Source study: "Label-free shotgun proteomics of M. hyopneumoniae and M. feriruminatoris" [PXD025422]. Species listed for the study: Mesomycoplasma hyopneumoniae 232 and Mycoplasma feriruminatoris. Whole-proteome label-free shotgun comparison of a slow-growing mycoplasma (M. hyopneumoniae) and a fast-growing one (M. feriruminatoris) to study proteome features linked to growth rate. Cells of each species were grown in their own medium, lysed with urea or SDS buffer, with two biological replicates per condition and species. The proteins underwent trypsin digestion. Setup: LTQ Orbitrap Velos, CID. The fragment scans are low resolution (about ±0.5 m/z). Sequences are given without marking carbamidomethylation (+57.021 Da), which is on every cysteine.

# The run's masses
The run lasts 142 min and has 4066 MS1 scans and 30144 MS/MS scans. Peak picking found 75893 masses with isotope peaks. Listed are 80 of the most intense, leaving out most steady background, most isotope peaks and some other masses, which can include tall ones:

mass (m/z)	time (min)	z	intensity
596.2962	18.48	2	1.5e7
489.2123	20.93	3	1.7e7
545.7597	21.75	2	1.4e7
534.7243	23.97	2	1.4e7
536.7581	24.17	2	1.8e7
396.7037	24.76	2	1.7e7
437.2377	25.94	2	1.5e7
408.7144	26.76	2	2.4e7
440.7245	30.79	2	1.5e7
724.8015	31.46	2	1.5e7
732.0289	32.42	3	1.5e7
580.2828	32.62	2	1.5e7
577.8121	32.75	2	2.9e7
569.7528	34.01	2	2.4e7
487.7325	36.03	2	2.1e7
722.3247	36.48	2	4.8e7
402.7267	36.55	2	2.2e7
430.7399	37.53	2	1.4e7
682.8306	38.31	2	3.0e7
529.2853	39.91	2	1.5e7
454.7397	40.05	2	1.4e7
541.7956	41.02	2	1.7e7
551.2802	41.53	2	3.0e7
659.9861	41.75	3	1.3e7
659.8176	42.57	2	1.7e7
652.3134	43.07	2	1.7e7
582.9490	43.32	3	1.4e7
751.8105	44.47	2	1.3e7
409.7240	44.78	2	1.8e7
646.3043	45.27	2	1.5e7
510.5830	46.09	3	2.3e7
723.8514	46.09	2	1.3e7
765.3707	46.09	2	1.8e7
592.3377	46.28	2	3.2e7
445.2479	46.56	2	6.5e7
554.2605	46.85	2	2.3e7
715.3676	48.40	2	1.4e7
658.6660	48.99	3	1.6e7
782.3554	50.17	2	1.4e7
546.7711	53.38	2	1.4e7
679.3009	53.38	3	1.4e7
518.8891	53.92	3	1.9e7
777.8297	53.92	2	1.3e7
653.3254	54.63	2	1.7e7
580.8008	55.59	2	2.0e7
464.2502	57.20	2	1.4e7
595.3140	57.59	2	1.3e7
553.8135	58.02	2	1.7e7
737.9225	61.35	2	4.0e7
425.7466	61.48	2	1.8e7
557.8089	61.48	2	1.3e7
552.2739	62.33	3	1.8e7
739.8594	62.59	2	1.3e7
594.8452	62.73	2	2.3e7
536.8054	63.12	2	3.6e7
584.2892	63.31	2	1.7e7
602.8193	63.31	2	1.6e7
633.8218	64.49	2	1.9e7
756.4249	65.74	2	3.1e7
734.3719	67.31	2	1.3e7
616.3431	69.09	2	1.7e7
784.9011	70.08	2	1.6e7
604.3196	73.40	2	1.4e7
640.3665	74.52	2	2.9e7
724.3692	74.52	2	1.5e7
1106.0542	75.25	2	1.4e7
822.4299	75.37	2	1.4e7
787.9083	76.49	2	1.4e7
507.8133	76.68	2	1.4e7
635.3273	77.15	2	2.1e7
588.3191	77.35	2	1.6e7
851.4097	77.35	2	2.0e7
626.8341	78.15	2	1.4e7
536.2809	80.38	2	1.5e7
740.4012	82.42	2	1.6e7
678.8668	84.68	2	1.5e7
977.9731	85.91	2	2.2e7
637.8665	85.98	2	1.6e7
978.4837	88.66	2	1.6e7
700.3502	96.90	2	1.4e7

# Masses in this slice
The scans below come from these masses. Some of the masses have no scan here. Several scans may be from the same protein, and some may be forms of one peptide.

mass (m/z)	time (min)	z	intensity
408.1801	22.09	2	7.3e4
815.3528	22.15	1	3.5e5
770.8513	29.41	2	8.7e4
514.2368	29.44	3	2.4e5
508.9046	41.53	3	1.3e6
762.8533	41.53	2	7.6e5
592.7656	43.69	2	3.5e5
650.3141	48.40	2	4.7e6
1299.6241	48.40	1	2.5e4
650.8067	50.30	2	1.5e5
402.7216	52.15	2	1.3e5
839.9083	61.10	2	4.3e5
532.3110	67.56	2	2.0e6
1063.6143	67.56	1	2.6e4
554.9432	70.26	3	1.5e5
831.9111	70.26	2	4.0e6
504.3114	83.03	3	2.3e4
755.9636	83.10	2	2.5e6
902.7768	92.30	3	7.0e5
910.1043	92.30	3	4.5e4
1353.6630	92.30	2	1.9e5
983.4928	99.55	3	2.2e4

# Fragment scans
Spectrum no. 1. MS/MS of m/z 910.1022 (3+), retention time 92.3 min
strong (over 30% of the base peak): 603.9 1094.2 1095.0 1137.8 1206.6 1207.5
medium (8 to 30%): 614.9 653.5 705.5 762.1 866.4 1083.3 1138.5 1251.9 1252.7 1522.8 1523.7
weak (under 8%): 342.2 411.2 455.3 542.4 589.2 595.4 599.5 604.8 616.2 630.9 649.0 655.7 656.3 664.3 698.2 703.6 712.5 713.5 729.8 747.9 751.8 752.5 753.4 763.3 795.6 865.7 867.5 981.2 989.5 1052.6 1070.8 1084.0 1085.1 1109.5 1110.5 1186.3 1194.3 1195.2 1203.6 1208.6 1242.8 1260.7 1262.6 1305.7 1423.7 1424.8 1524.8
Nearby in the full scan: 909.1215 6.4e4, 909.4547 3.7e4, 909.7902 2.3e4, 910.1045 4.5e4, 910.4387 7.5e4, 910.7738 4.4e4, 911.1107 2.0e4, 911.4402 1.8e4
Leading candidate: IIDLSPEGENAVYVPGWNYGTAGQR, carrying a sodium ion in place of a proton (+21.982 Da) at an undetermined site [90%]
Protein: 46 kDa surface antigen (p46, P0C0J7, Mesomycoplasma hyopneumoniae)
Annotated peaks:
- 1094.2: y20^2
- 1206.6: y11
- 1137.8: y21^2
- 603.9: y11^2
- 1207.5: y11+i
- 1251.9: y23^2
- 866.4: y8
- 1522.8: b14
- 1523.7: b14+i
- 762.1: b14^2
- 653.5: y12^2
- 981.2: y18^2
- 712.5: b13^2
- 752.5: y7
- 867.5: y8+i
- 542.4: b5
- 1109.5: y10
- 1260.7: b12
- 1052.6: y9
- 1305.7: y12
- 630.9: b12^2
- 1423.7: b13
- 1110.5: y10+i
- 455.3: b4
- 1424.8: b13+i

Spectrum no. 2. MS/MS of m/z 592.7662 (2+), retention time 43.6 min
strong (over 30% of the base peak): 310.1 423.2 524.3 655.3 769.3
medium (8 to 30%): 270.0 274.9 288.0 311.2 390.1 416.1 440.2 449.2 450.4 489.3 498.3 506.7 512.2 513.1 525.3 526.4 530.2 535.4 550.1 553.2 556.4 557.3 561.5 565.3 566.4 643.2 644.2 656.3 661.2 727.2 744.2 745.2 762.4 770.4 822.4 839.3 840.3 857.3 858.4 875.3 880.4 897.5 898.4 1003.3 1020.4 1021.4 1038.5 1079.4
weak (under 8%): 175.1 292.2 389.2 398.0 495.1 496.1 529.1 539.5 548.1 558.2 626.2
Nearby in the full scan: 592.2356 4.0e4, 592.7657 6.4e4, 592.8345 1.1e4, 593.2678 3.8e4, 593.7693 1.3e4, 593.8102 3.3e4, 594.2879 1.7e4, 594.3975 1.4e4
Leading candidate: DGDQNMTIYK [99%]
Protein: 46 kDa surface antigen (p46, P0C0J7, Mesomycoplasma hyopneumoniae)
Annotated peaks:
- 524.3: y4
- 769.3: y6
- 310.1: y2
- 655.3: y5
- 423.2: y3
- 857.3: b8-H2O
- 449.2: y7^2
- 897.5: y7
- 770.4: y6+i
- 506.7: y8^2
- 661.2: b6
- 875.3: b8
- 858.4: b8-H2O+i
- 644.2: b6-NH3
- 525.3: y4+i
- 288.0: b3
- 1038.5: b9
- 513.1: b5-NH3
- 530.2: b5
- 745.2: b7-NH3
- 1020.4: b9-H2O
- 762.4: b7
- 880.4: y7-NH3
- 270.0: b3-H2O
- 535.4: y9^2
- 656.3: y5+i
- 416.1: b4
- 744.2: b7-H2O
- 898.4: y7+i
- 643.2: b6-H2O
- 512.2: b5-H2O
- 398.0: b4-H2O
- 292.2: y2-H2O

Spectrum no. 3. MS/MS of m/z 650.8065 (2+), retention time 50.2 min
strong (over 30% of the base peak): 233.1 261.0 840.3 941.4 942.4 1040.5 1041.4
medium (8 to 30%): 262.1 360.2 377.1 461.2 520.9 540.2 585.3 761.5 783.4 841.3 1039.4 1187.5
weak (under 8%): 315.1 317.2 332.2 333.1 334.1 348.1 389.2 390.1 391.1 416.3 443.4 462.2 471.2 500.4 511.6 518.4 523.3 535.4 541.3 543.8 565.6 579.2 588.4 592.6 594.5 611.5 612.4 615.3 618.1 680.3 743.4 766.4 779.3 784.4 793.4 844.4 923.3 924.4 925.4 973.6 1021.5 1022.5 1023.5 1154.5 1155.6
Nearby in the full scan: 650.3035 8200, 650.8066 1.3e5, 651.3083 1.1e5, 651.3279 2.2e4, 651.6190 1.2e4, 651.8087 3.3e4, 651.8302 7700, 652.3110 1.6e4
Leading candidate: IFVTGQDYN[Deamidated]DK [99%]
Protein: 46 kDa surface antigen (p46, P0C0J7, Mesomycoplasma hyopneumoniae)
Annotated peaks:
- 941.4: y8
- 1040.5: y9
- 840.3: y7
- 1041.4: y9+i
- 261.0: b2
- 942.4: y8+i
- 233.1: a2
- 841.3: y7+i
- 520.9: y9^2
- 540.2: y4
- 377.1: y3
- 262.1: y2
- 1039.4: b9
- 585.3: y10-H2O^2
- 461.2: b4
- 761.5: b7
- 360.2: b3
- 783.4: y6
- 1187.5: y10
- 541.3: y4+i
- 471.2: y8^2
- 443.4: b4-H2O
- 1154.5: b10
- 743.4: b7-H2O
- 784.4: y6+i
- 1021.5: b9-H2O
- 923.3: y8-H2O
- 1155.6: b10+i
- 462.2: b4+i
- 332.2: a3

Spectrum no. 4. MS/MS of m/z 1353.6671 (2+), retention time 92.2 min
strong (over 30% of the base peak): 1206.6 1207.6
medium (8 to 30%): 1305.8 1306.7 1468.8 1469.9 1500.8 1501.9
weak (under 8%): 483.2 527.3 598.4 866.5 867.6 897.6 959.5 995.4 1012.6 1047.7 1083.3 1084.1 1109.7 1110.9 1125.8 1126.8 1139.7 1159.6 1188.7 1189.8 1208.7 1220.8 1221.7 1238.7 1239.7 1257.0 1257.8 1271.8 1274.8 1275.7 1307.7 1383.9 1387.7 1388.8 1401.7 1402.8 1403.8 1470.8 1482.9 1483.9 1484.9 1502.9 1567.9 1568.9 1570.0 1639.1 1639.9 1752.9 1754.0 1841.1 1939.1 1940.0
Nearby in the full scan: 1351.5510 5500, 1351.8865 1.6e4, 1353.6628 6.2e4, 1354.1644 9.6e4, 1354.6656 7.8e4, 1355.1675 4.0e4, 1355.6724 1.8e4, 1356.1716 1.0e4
Compared with scan 1, this peptide measures about 21.97 Da lighter. Recurring here: that scan's y8, y10, y11 and y12. Shifted by that mass, divided by the ion's charge: scan 1's b12 to 1238.7, b13 to 1401.7, b14 to 1500.8, y20^2 to 1083.3, y21^2 to 1126.8.
Leading candidate: IIDLSPEGENAVYVPGWNYGTAGQR [90%]
Protein: 46 kDa surface antigen (p46, P0C0J7, Mesomycoplasma hyopneumoniae)
Annotated peaks:
- 1206.6: y11
- 1207.6: y11+i
- 1468.8: y13
- 1500.8: b14
- 1305.8: y12
- 1501.9: b14+i
- 1306.7: y12+i
- 1469.9: y13+i
- 1483.9: b14-NH3
- 1482.9: b14-H2O
- 1238.7: b12
- 1401.7: b13
- 1402.8: b13+i
- 866.5: y8
- 1567.9: y14
- 1083.3: y20^2
- 1484.9: b14-NH3+i
- 1109.7: y10
- 1139.7: b11
- 1126.8: y21^2
- 867.6: y8+i
- 1568.9: y14+i
- 1239.7: b12+i

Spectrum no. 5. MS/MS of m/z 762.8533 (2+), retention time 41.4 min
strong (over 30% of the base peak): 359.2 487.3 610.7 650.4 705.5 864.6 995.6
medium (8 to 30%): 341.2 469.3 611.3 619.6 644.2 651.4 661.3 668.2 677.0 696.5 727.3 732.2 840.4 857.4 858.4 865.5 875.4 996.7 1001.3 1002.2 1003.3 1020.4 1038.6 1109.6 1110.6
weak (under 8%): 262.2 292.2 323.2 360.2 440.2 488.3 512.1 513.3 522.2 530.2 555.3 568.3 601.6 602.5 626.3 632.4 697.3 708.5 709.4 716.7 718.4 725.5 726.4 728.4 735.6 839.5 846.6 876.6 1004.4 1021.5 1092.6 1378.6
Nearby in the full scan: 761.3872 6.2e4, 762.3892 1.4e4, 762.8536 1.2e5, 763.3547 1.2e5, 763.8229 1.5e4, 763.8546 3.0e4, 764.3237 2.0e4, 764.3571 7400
Against scan 2, the neutral mass is about 340.17 Da heavier. The peaks in common include that scan's b5, b6, b8 and b9. Shifted by that mass, divided by the ion's charge: scan 2's y2 to 650.4 (y5 here), y4 to 864.6 (y7 here), y5 to 995.6 (y8 here), y6 to 1109.6 (y9 here), y7^2 to 619.6 (y10^2 here).
Leading candidate: DGDQNMTIYKPDK [99%]
Protein: 46 kDa surface antigen (p46, P0C0J7, Mesomycoplasma hyopneumoniae)
Annotated peaks:
- 705.5: y12^2
- 359.2: y3
- 864.6: y7
- 650.4: y5
- 610.7: y10-H2O^2
- 995.6: y8
- 487.3: y4
- 619.6: y10^2
- 865.5: y7+i
- 677.0: y11^2
- 857.4: b8-H2O
- 1109.6: y9
- 1110.6: y9+i
- 996.7: y8+i
- 696.5: y12-H2O^2
- 1020.4: b9-H2O
- 651.4: y5+i
- 875.4: b8
- 1038.6: b9
- 341.2: y3-H2O
- 469.3: y4-H2O
- 644.2: b6-NH3
- 661.3: b6
- 1378.6: b12
- 513.3: b5-NH3
- 360.2: y3+i
- 555.3: y9^2
- 512.1: b5-H2O
- 488.3: y4+i
- 530.2: b5
- 876.6: b8+i
- 262.2: y2
- 846.6: y7-H2O
- 1092.6: y9-NH3

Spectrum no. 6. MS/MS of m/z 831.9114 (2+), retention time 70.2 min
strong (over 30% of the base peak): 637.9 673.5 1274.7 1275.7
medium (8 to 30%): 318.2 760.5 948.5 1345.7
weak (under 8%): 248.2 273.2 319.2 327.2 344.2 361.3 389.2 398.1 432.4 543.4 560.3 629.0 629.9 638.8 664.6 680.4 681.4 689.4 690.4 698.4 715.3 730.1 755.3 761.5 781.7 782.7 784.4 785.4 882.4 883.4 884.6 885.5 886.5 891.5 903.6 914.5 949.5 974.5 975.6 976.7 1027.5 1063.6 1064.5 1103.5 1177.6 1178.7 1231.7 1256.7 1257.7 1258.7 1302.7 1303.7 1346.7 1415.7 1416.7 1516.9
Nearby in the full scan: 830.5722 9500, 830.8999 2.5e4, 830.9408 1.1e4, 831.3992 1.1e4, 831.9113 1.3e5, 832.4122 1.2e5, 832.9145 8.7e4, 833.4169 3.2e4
Leading candidate: GFLAPNDGMAEQAITK [99%]
Protein: 46 kDa surface antigen (p46, P0C0J7, Mesomycoplasma hyopneumoniae)
Annotated peaks:
- 637.9: y12^2
- 1274.7: y12
- 673.5: y13^2
- 1275.7: y12+i
- 948.5: y9
- 760.5: y7
- 318.2: b3
- 1345.7: y13
- 389.2: b4
- 689.4: y6
- 629.0: y12-H2O^2
- 1063.6: y10
- 1177.6: y11
- 361.3: y3
- 949.5: y9+i
- 730.1: y14^2
- 560.3: y5
- 1415.7: b14
- 1346.7: y13+i
- 1416.7: b14+i
- 891.5: y8
- 1257.7: y12-NH3
- 715.3: b7
- 1064.5: y10+i
- 761.5: y7+i
- 1256.7: y12-H2O
- 1178.7: y11+i
- 432.4: y4
- 690.4: y6+i
- 248.2: y2
- 1258.7: y12-NH3+i

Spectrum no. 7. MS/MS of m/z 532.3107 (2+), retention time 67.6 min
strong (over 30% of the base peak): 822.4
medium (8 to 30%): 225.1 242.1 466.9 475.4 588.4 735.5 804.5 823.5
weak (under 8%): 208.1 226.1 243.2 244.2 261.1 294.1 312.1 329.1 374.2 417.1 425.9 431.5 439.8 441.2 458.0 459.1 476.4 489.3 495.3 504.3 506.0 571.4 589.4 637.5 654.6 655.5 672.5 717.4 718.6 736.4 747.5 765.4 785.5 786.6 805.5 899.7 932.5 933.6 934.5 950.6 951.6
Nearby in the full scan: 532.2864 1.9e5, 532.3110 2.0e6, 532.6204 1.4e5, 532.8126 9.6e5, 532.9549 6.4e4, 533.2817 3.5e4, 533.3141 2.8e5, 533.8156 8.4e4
Leading candidate: IQSFLTINK [99%]
Protein: 46 kDa surface antigen (p46, P0C0J7, Mesomycoplasma hyopneumoniae)
Annotated peaks:
- 822.4: y7
- 823.5: y7+i
- 242.1: b2
- 735.5: y6
- 588.4: y5
- 475.4: y4
- 466.9: y8-H2O^2
- 804.5: y7-H2O
- 225.1: b2-NH3
- 717.4: y6-H2O
- 736.4: y6+i
- 374.2: y3
- 933.6: y8-NH3
- 950.6: y8
- 329.1: b3
- 261.1: y2
- 718.6: y6-H2O+i
- 934.5: y8-NH3+i
- 951.6: y8+i

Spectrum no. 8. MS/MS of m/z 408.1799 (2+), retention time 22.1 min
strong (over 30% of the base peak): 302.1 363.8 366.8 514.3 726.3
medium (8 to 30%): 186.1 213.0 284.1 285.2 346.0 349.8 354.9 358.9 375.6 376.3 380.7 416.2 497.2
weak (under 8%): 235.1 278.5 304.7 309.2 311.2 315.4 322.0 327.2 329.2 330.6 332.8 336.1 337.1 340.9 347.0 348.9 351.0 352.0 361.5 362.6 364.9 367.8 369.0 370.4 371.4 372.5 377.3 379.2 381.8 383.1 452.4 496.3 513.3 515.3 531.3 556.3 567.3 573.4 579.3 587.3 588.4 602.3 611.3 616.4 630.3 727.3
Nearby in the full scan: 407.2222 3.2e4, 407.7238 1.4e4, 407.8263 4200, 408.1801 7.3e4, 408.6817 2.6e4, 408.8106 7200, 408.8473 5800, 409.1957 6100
Leading candidate: ANVDNPDA [99%]
Protein: 46 kDa surface antigen (p46, P0C0J7, Mesomycoplasma hyopneumoniae)
Annotated peaks:
- 514.3: b5
- 302.1: y3
- 726.3: b7
- 284.1: y3-H2O
- 497.2: b5-NH3
- 285.2: b3
- 186.1: b2
- 416.2: y4
- 531.3: y5
- 496.3: b5-H2O
- 611.3: b6
- 515.3: b5+i
- 630.3: y6

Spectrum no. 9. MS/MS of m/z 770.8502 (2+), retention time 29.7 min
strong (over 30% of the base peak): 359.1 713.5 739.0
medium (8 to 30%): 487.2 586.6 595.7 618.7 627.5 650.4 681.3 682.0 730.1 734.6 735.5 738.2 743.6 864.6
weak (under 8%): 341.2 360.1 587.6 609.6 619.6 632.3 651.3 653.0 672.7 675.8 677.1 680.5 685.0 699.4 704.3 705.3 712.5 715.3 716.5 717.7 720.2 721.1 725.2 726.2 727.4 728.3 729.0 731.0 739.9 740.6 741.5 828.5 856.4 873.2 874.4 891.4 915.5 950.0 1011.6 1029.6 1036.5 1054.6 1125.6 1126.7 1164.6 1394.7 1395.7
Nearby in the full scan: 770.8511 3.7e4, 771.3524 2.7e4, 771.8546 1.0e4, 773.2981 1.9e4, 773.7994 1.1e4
Relative to scan 5, this peptide measures about 15.99 Da heavier. The peaks in common include scan 5's y3, y4, y5 and y7. Shifted by that mass: that scan's b8 to 891.4, b9 to 1054.6, b12 to 1394.7, y8 to 1011.6, y9 to 1125.6.
Leading candidate: DGDQNM[Oxidation]TIYKPDK [99%]
Protein: 46 kDa surface antigen (p46, P0C0J7, Mesomycoplasma hyopneumoniae)
Annotated peaks:
- 713.5: y12^2
- 359.1: y3
- 650.4: y5
- 864.6: y7
- 627.5: y10^2
- 487.2: y4
- 685.0: y11^2
- 1394.7: b12
- 1125.6: y9
- 1011.6: y8
- 651.3: y5+i
- 360.1: y3+i
- 1164.6: b10-H2O
- 341.2: y3-H2O
- 632.3: y5-H2O
- 1395.7: b12+i
- 1054.6: b9
- 891.4: b8
- 1126.7: y9+i
- 1036.5: b9-H2O

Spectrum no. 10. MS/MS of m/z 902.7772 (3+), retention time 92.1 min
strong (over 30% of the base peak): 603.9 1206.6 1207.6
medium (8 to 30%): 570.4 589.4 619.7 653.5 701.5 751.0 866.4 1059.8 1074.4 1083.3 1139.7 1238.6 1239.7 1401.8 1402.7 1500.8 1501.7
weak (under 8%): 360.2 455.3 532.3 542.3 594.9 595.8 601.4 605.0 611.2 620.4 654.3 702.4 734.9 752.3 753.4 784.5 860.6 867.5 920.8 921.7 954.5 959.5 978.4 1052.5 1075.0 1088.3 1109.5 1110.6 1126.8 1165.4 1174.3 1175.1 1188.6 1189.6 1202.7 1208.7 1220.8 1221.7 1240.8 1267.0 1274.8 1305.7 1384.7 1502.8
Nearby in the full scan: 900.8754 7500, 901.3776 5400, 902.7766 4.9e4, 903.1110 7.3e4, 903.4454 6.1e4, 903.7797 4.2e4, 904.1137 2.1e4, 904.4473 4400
Same neutral mass as scan 4, at another charge and at about the same time. The peaks in common include that scan's b13, b14, y8, y10, y11, y12, y20^2 and y21^2.
Leading candidate: IIDLSPEGENAVYVPGWNYGTAGQR [99%]
Protein: 46 kDa surface antigen (p46, P0C0J7, Mesomycoplasma hyopneumoniae)
Annotated peaks:
- 603.9: y11^2
- 1206.6: y11
- 1207.6: y11+i
- 1501.7: b14+i
- 1500.8: b14
- 701.5: b13^2
- 1238.6: b12
- 866.4: y8
- 1401.8: b13
- 653.5: y12^2
- 751.0: b14^2
- 589.4: y6
- 1083.3: y20^2
- 1402.7: b13+i
- 1059.8: b19^2
- 1139.7: b11
- 570.4: b11^2
- 1074.4: y20-H2O^2 or y20-NH3^2
- 1239.7: b12+i
- 619.7: b12^2
- 734.9: y13^2
- 752.3: y7
- 1109.5: y10
- 867.5: y8+i
- 1052.5: y9
- 1189.6: y11-NH3
- 455.3: b4
- 1305.7: y12
- 1188.6: y11-H2O
- 954.5: b9
- 1126.8: y21^2
- 1088.3: b20^2
- 784.5: y14^2
- 1221.7: b12-NH3
- 753.4: y7+i
- 542.3: b5
- 1202.7: b23^2
- 360.2: y3
- 1110.6: y10+i
- 532.3: y5

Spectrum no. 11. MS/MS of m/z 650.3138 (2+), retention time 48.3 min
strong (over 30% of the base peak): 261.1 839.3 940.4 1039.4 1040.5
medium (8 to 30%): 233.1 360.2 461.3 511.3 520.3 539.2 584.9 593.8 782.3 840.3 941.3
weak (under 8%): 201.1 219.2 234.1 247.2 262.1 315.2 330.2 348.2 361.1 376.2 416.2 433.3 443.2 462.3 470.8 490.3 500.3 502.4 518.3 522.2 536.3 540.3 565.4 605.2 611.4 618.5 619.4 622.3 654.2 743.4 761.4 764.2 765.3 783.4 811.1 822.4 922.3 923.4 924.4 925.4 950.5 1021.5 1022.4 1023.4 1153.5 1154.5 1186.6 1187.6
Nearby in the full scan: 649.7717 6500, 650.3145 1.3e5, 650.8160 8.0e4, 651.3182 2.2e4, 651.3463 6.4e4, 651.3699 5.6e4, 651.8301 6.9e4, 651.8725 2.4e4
Relative to scan 3, the neutral mass is about 0.99 Da lighter. Shared peaks include that scan's b2, b3, b4, b7, y2 and y8^2.
Leading candidate: IFVTGQDYNDK [99%]
Protein: 46 kDa surface antigen (p46, P0C0J7, Mesomycoplasma hyopneumoniae)
Annotated peaks:
- 940.4: y8
- 1039.4: y9
- 839.3: y7
- 261.1: b2
- 1040.5: y9+i
- 233.1: a2
- 941.3: y8+i
- 520.3: y9^2
- 840.3: y7+i
- 782.3: y6
- 511.3: y9-H2O^2
- 539.2: y4
- 593.8: y10^2
- 461.3: b4
- 360.2: b3
- 584.9: y10-H2O^2
- 443.2: b4-H2O
- 376.2: y3
- 262.1: y2
- 1186.6: y10
- 783.4: y6+i
- 761.4: b7
- 923.4: y8-NH3
- 1153.5: b10
- 518.3: b5
- 470.8: y8^2
- 654.2: y5
- 924.4: b8
- 1187.6: y10+i
- 765.3: y6-NH3
- 822.4: y7-NH3
- 490.3: a5
- 1154.5: b10+i
- 922.3: y8-H2O
- 540.3: y4+i
- 743.4: b7-H2O
- 462.3: b4+i
- 500.3: b5-H2O
- 361.1: b3+i
- 925.4: b8+i

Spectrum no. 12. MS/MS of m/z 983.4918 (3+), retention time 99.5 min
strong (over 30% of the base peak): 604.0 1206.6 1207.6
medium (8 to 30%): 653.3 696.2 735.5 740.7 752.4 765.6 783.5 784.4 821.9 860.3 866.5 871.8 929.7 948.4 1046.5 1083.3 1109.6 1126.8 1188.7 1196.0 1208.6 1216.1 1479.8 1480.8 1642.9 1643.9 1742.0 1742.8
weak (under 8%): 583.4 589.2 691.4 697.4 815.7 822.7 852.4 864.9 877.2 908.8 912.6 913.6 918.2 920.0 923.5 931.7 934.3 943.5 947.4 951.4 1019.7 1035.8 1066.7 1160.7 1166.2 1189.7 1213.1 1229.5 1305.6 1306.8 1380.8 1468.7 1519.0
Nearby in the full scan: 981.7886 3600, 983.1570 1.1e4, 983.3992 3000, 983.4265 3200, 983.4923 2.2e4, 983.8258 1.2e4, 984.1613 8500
Compared with scan 4, this peptide measures about 242.13 Da heavier. Shared peaks include scan 4's y8, y10, y11, y12, y13, y20^2 and y21^2.
Leading candidate: NKIIDLSPEGENAVYVPGWNYGTAGQR [90%]
Protein: 46 kDa surface antigen (p46, P0C0J7, Mesomycoplasma hyopneumoniae)
Annotated peaks:
- 1206.6: y11
- 604.0: y11^2
- 1207.6: y11+i
- 871.8: b16^2
- 866.5: y8
- 752.4: y7
- 1083.3: y20^2
- 1109.6: y10
- 653.3: y12^2
- 1126.8: y21^2
- 784.4: y14^2 or b7
- 1188.7: y11-H2O
- 589.2: y6
- 1189.7: y11-H2O+i
- 877.2: y16^2
- 1468.7: y13
- 1305.6: y12
- 691.4: b13^2

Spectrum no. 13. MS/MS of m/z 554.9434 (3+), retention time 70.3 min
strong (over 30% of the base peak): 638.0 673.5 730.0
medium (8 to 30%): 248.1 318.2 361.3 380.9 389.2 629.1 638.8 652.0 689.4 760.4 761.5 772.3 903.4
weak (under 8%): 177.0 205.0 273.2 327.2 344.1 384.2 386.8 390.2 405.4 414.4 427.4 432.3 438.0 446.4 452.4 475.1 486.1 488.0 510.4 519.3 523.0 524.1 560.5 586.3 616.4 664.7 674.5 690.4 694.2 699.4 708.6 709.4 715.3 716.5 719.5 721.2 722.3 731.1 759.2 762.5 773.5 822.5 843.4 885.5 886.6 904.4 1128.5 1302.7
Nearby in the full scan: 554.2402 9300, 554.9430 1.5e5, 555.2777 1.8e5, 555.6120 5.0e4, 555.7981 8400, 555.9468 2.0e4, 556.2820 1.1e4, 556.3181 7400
Same neutral mass as scan 6, in a different charge state and at about the same time. The peaks in common include scan 6's y3, y4, y5, y6, y7, y12^2, y13^2 and y14^2.
Leading candidate: GFLAPNDGMAEQAITK [99%]
Protein: 46 kDa surface antigen (p46, P0C0J7, Mesomycoplasma hyopneumoniae)
Annotated peaks:
- 638.0: y12^2
- 673.5: y13^2
- 730.0: y14^2
- 760.4: y7
- 389.2: b4
- 380.9: y7^2
- 689.4: y6
- 318.2: b3
- 629.1: y12-H2O^2
- 772.3: b8
- 652.0: b13^2
- 361.3: y3
- 761.5: y7+i
- 248.1: y2
- 903.4: b9
- 432.3: y4
- 452.4: b9^2
- 690.4: y6+i
- 205.0: b2
- 560.5: y5
- 386.8: b8^2
- 390.2: b4+i
- 715.3: b7
- 177.0: a2
- 904.4: b9+i
- 773.5: b8+i
- 1302.7: b13
- 716.5: b7+i
- 616.4: b12^2
- 414.4: y4-H2O
- 446.4: y8^2

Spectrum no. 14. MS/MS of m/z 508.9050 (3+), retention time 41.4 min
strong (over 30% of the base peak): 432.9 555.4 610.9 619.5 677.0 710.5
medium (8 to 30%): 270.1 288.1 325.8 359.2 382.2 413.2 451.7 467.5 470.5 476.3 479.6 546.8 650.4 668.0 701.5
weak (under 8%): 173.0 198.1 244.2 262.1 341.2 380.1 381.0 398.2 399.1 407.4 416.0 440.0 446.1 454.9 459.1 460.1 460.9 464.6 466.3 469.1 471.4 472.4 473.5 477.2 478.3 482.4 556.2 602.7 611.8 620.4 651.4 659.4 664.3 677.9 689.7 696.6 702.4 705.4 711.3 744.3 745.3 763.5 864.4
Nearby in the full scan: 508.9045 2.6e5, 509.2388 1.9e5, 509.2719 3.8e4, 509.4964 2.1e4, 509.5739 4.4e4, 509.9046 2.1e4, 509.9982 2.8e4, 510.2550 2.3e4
Same neutral mass as scan 5, at another charge and at about the same time. Recurring here: that scan's y2, y3, y5, y7, y9^2, y10^2, y11^2 and y12^2.
Leading candidate: DGDQNMTIYKPDK [99%]
Protein: 46 kDa surface antigen (p46, P0C0J7, Mesomycoplasma hyopneumoniae)
Annotated peaks:
- 555.4: y9^2
- 677.0: y11^2
- 619.5: y10^2
- 432.9: y7^2
- 650.4: y5
- 451.7: y11^3
- 325.8: y5^2
- 288.1: b3
- 270.1: b3-H2O
- 359.2: y3
- 668.0: y11-H2O^2
- 413.2: y10^3
- 705.4: y12^2
- 763.5: y6
- 651.4: y5+i
- 864.4: y7
- 173.0: b2
- 398.2: b4-H2O
- 341.2: y3-H2O
- 262.1: y2

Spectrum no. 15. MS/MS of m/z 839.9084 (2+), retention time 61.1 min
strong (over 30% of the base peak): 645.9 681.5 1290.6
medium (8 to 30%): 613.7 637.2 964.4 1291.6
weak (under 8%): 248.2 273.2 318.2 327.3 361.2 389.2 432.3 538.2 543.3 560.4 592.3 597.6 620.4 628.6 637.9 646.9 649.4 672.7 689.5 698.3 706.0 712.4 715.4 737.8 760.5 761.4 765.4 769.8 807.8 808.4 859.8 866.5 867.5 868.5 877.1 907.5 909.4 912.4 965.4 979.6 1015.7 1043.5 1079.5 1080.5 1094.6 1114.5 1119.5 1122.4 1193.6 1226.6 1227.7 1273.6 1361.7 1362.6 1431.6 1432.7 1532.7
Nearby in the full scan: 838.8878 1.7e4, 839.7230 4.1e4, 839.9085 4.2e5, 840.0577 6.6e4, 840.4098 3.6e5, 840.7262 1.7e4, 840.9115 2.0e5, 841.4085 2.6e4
Against scan 13, the neutral mass is about 15.99 Da heavier. The peaks in common include that scan's b3, b4, y2, y4, y6 and y7. Moved by the same mass, divided by the ion's charge: scan 13's y12^2 to 645.9, y13^2 to 681.5, y14^2 to 737.8.
Leading candidate: GFLAPNDGM[Oxidation]AEQAITK [99%]
Protein: 46 kDa surface antigen (p46, P0C0J7, Mesomycoplasma hyopneumoniae)
Annotated peaks:
- 645.9: y12^2
- 1290.6: y12
- 681.5: y13^2
- 1291.6: y12+i
- 637.2: y12-H2O^2 or y12-NH3^2
- 964.4: y9
- 318.2: b3
- 1079.5: y10
- 760.5: y7
- 389.2: b4
- 1361.7: y13
- 965.4: y9+i
- 1431.6: b14
- 737.8: y14^2
- 432.3: y4
- 1432.7: b14+i
- 1193.6: y11
- 689.5: y6
- 761.4: y7+i
- 1080.5: y10+i
- 248.2: y2
- 1532.7: b15
- 698.3: b7-NH3
- 1362.6: y13+i
- 1119.5: b11

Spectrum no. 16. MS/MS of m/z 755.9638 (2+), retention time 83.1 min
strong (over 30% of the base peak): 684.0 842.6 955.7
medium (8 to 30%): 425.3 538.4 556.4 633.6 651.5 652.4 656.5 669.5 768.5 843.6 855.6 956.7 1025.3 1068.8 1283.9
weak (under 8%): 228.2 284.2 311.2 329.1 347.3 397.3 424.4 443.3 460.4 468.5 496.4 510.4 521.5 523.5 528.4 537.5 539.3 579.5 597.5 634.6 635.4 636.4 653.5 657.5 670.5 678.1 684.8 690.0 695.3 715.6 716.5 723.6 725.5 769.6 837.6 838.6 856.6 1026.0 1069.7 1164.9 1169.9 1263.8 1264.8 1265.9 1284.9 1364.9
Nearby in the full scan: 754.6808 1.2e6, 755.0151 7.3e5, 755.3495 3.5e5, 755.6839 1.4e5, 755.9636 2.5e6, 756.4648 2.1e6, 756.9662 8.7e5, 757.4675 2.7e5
Leading candidate: NINTILVSPVIVTK [99%]
Protein: 46 kDa surface antigen (p46, P0C0J7, Mesomycoplasma hyopneumoniae)
Annotated peaks:
- 955.7: y9
- 842.6: y8
- 538.4: b5-H2O
- 956.7: y9+i
- 656.5: y6
- 669.5: b6
- 652.4: b6-NH3
- 843.6: y8+i
- 1068.8: y10
- 556.4: b5
- 633.6: y12-H2O^2
- 425.3: b4-H2O
- 855.6: b8
- 768.5: b7
- 651.5: b6-H2O
- 1283.9: y12
- 1164.9: b11
- 725.5: y7-H2O
- 460.4: y4
- 347.3: y3
- 1263.8: b12
- 769.6: b7+i
- 837.6: b8-H2O
- 657.5: y6+i
- 528.4: a5
- 1284.9: y12+i
- 856.6: b8+i
- 1069.7: y10+i
- 1264.8: b12+i
- 1169.9: y11
- 670.5: b6+i
- 653.5: b6-NH3+i
- 1364.9: b13
- 228.2: b2

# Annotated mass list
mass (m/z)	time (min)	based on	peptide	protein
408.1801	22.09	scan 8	ANVDNPDA	p46
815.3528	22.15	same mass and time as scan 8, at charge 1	ANVDNPDA	p46
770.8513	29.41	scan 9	DGDQNM[Oxidation]TIYKPDK	p46
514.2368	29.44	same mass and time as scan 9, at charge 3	DGDQNM[Oxidation]TIYKPDK	p46
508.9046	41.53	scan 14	DGDQNMTIYKPDK	p46
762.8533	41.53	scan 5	DGDQNMTIYKPDK	p46
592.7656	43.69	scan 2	DGDQNMTIYK	p46
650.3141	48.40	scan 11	IFVTGQDYNDK	p46
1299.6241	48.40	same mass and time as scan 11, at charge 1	IFVTGQDYNDK	p46
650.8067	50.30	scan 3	IFVTGQDYN[Deamidated]DK	p46
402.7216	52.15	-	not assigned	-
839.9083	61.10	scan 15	GFLAPNDGM[Oxidation]AEQAITK	p46
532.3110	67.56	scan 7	IQSFLTINK	p46
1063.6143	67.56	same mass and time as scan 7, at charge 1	IQSFLTINK	p46
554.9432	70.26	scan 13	GFLAPNDGMAEQAITK	p46
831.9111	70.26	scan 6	GFLAPNDGMAEQAITK	p46
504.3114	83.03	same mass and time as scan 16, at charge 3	NINTILVSPVIVTK	p46
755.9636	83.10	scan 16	NINTILVSPVIVTK	p46
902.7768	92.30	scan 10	IIDLSPEGENAVYVPGWNYGTAGQR	p46
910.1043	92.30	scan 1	IIDLSPEGENAVYVPGWNYGTAGQR + a sodium ion in place of a proton (+21.982 Da) (site open)	p46
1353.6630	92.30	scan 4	IIDLSPEGENAVYVPGWNYGTAGQR	p46
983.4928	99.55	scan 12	NKIIDLSPEGENAVYVPGWNYGTAGQR	p46

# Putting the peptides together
- Scans 1, 2, 3, 4, 5, 6, 7, 8, 9, 10, 11, 12, 13, 14, 15 and 16: 9 peptides of 46 kDa surface antigen (p46, P0C0J7, Mesomycoplasma hyopneumoniae). These scans cover residues 233-268, 289-304, 315-325, 332-344 and 395-416 of its 416 residues.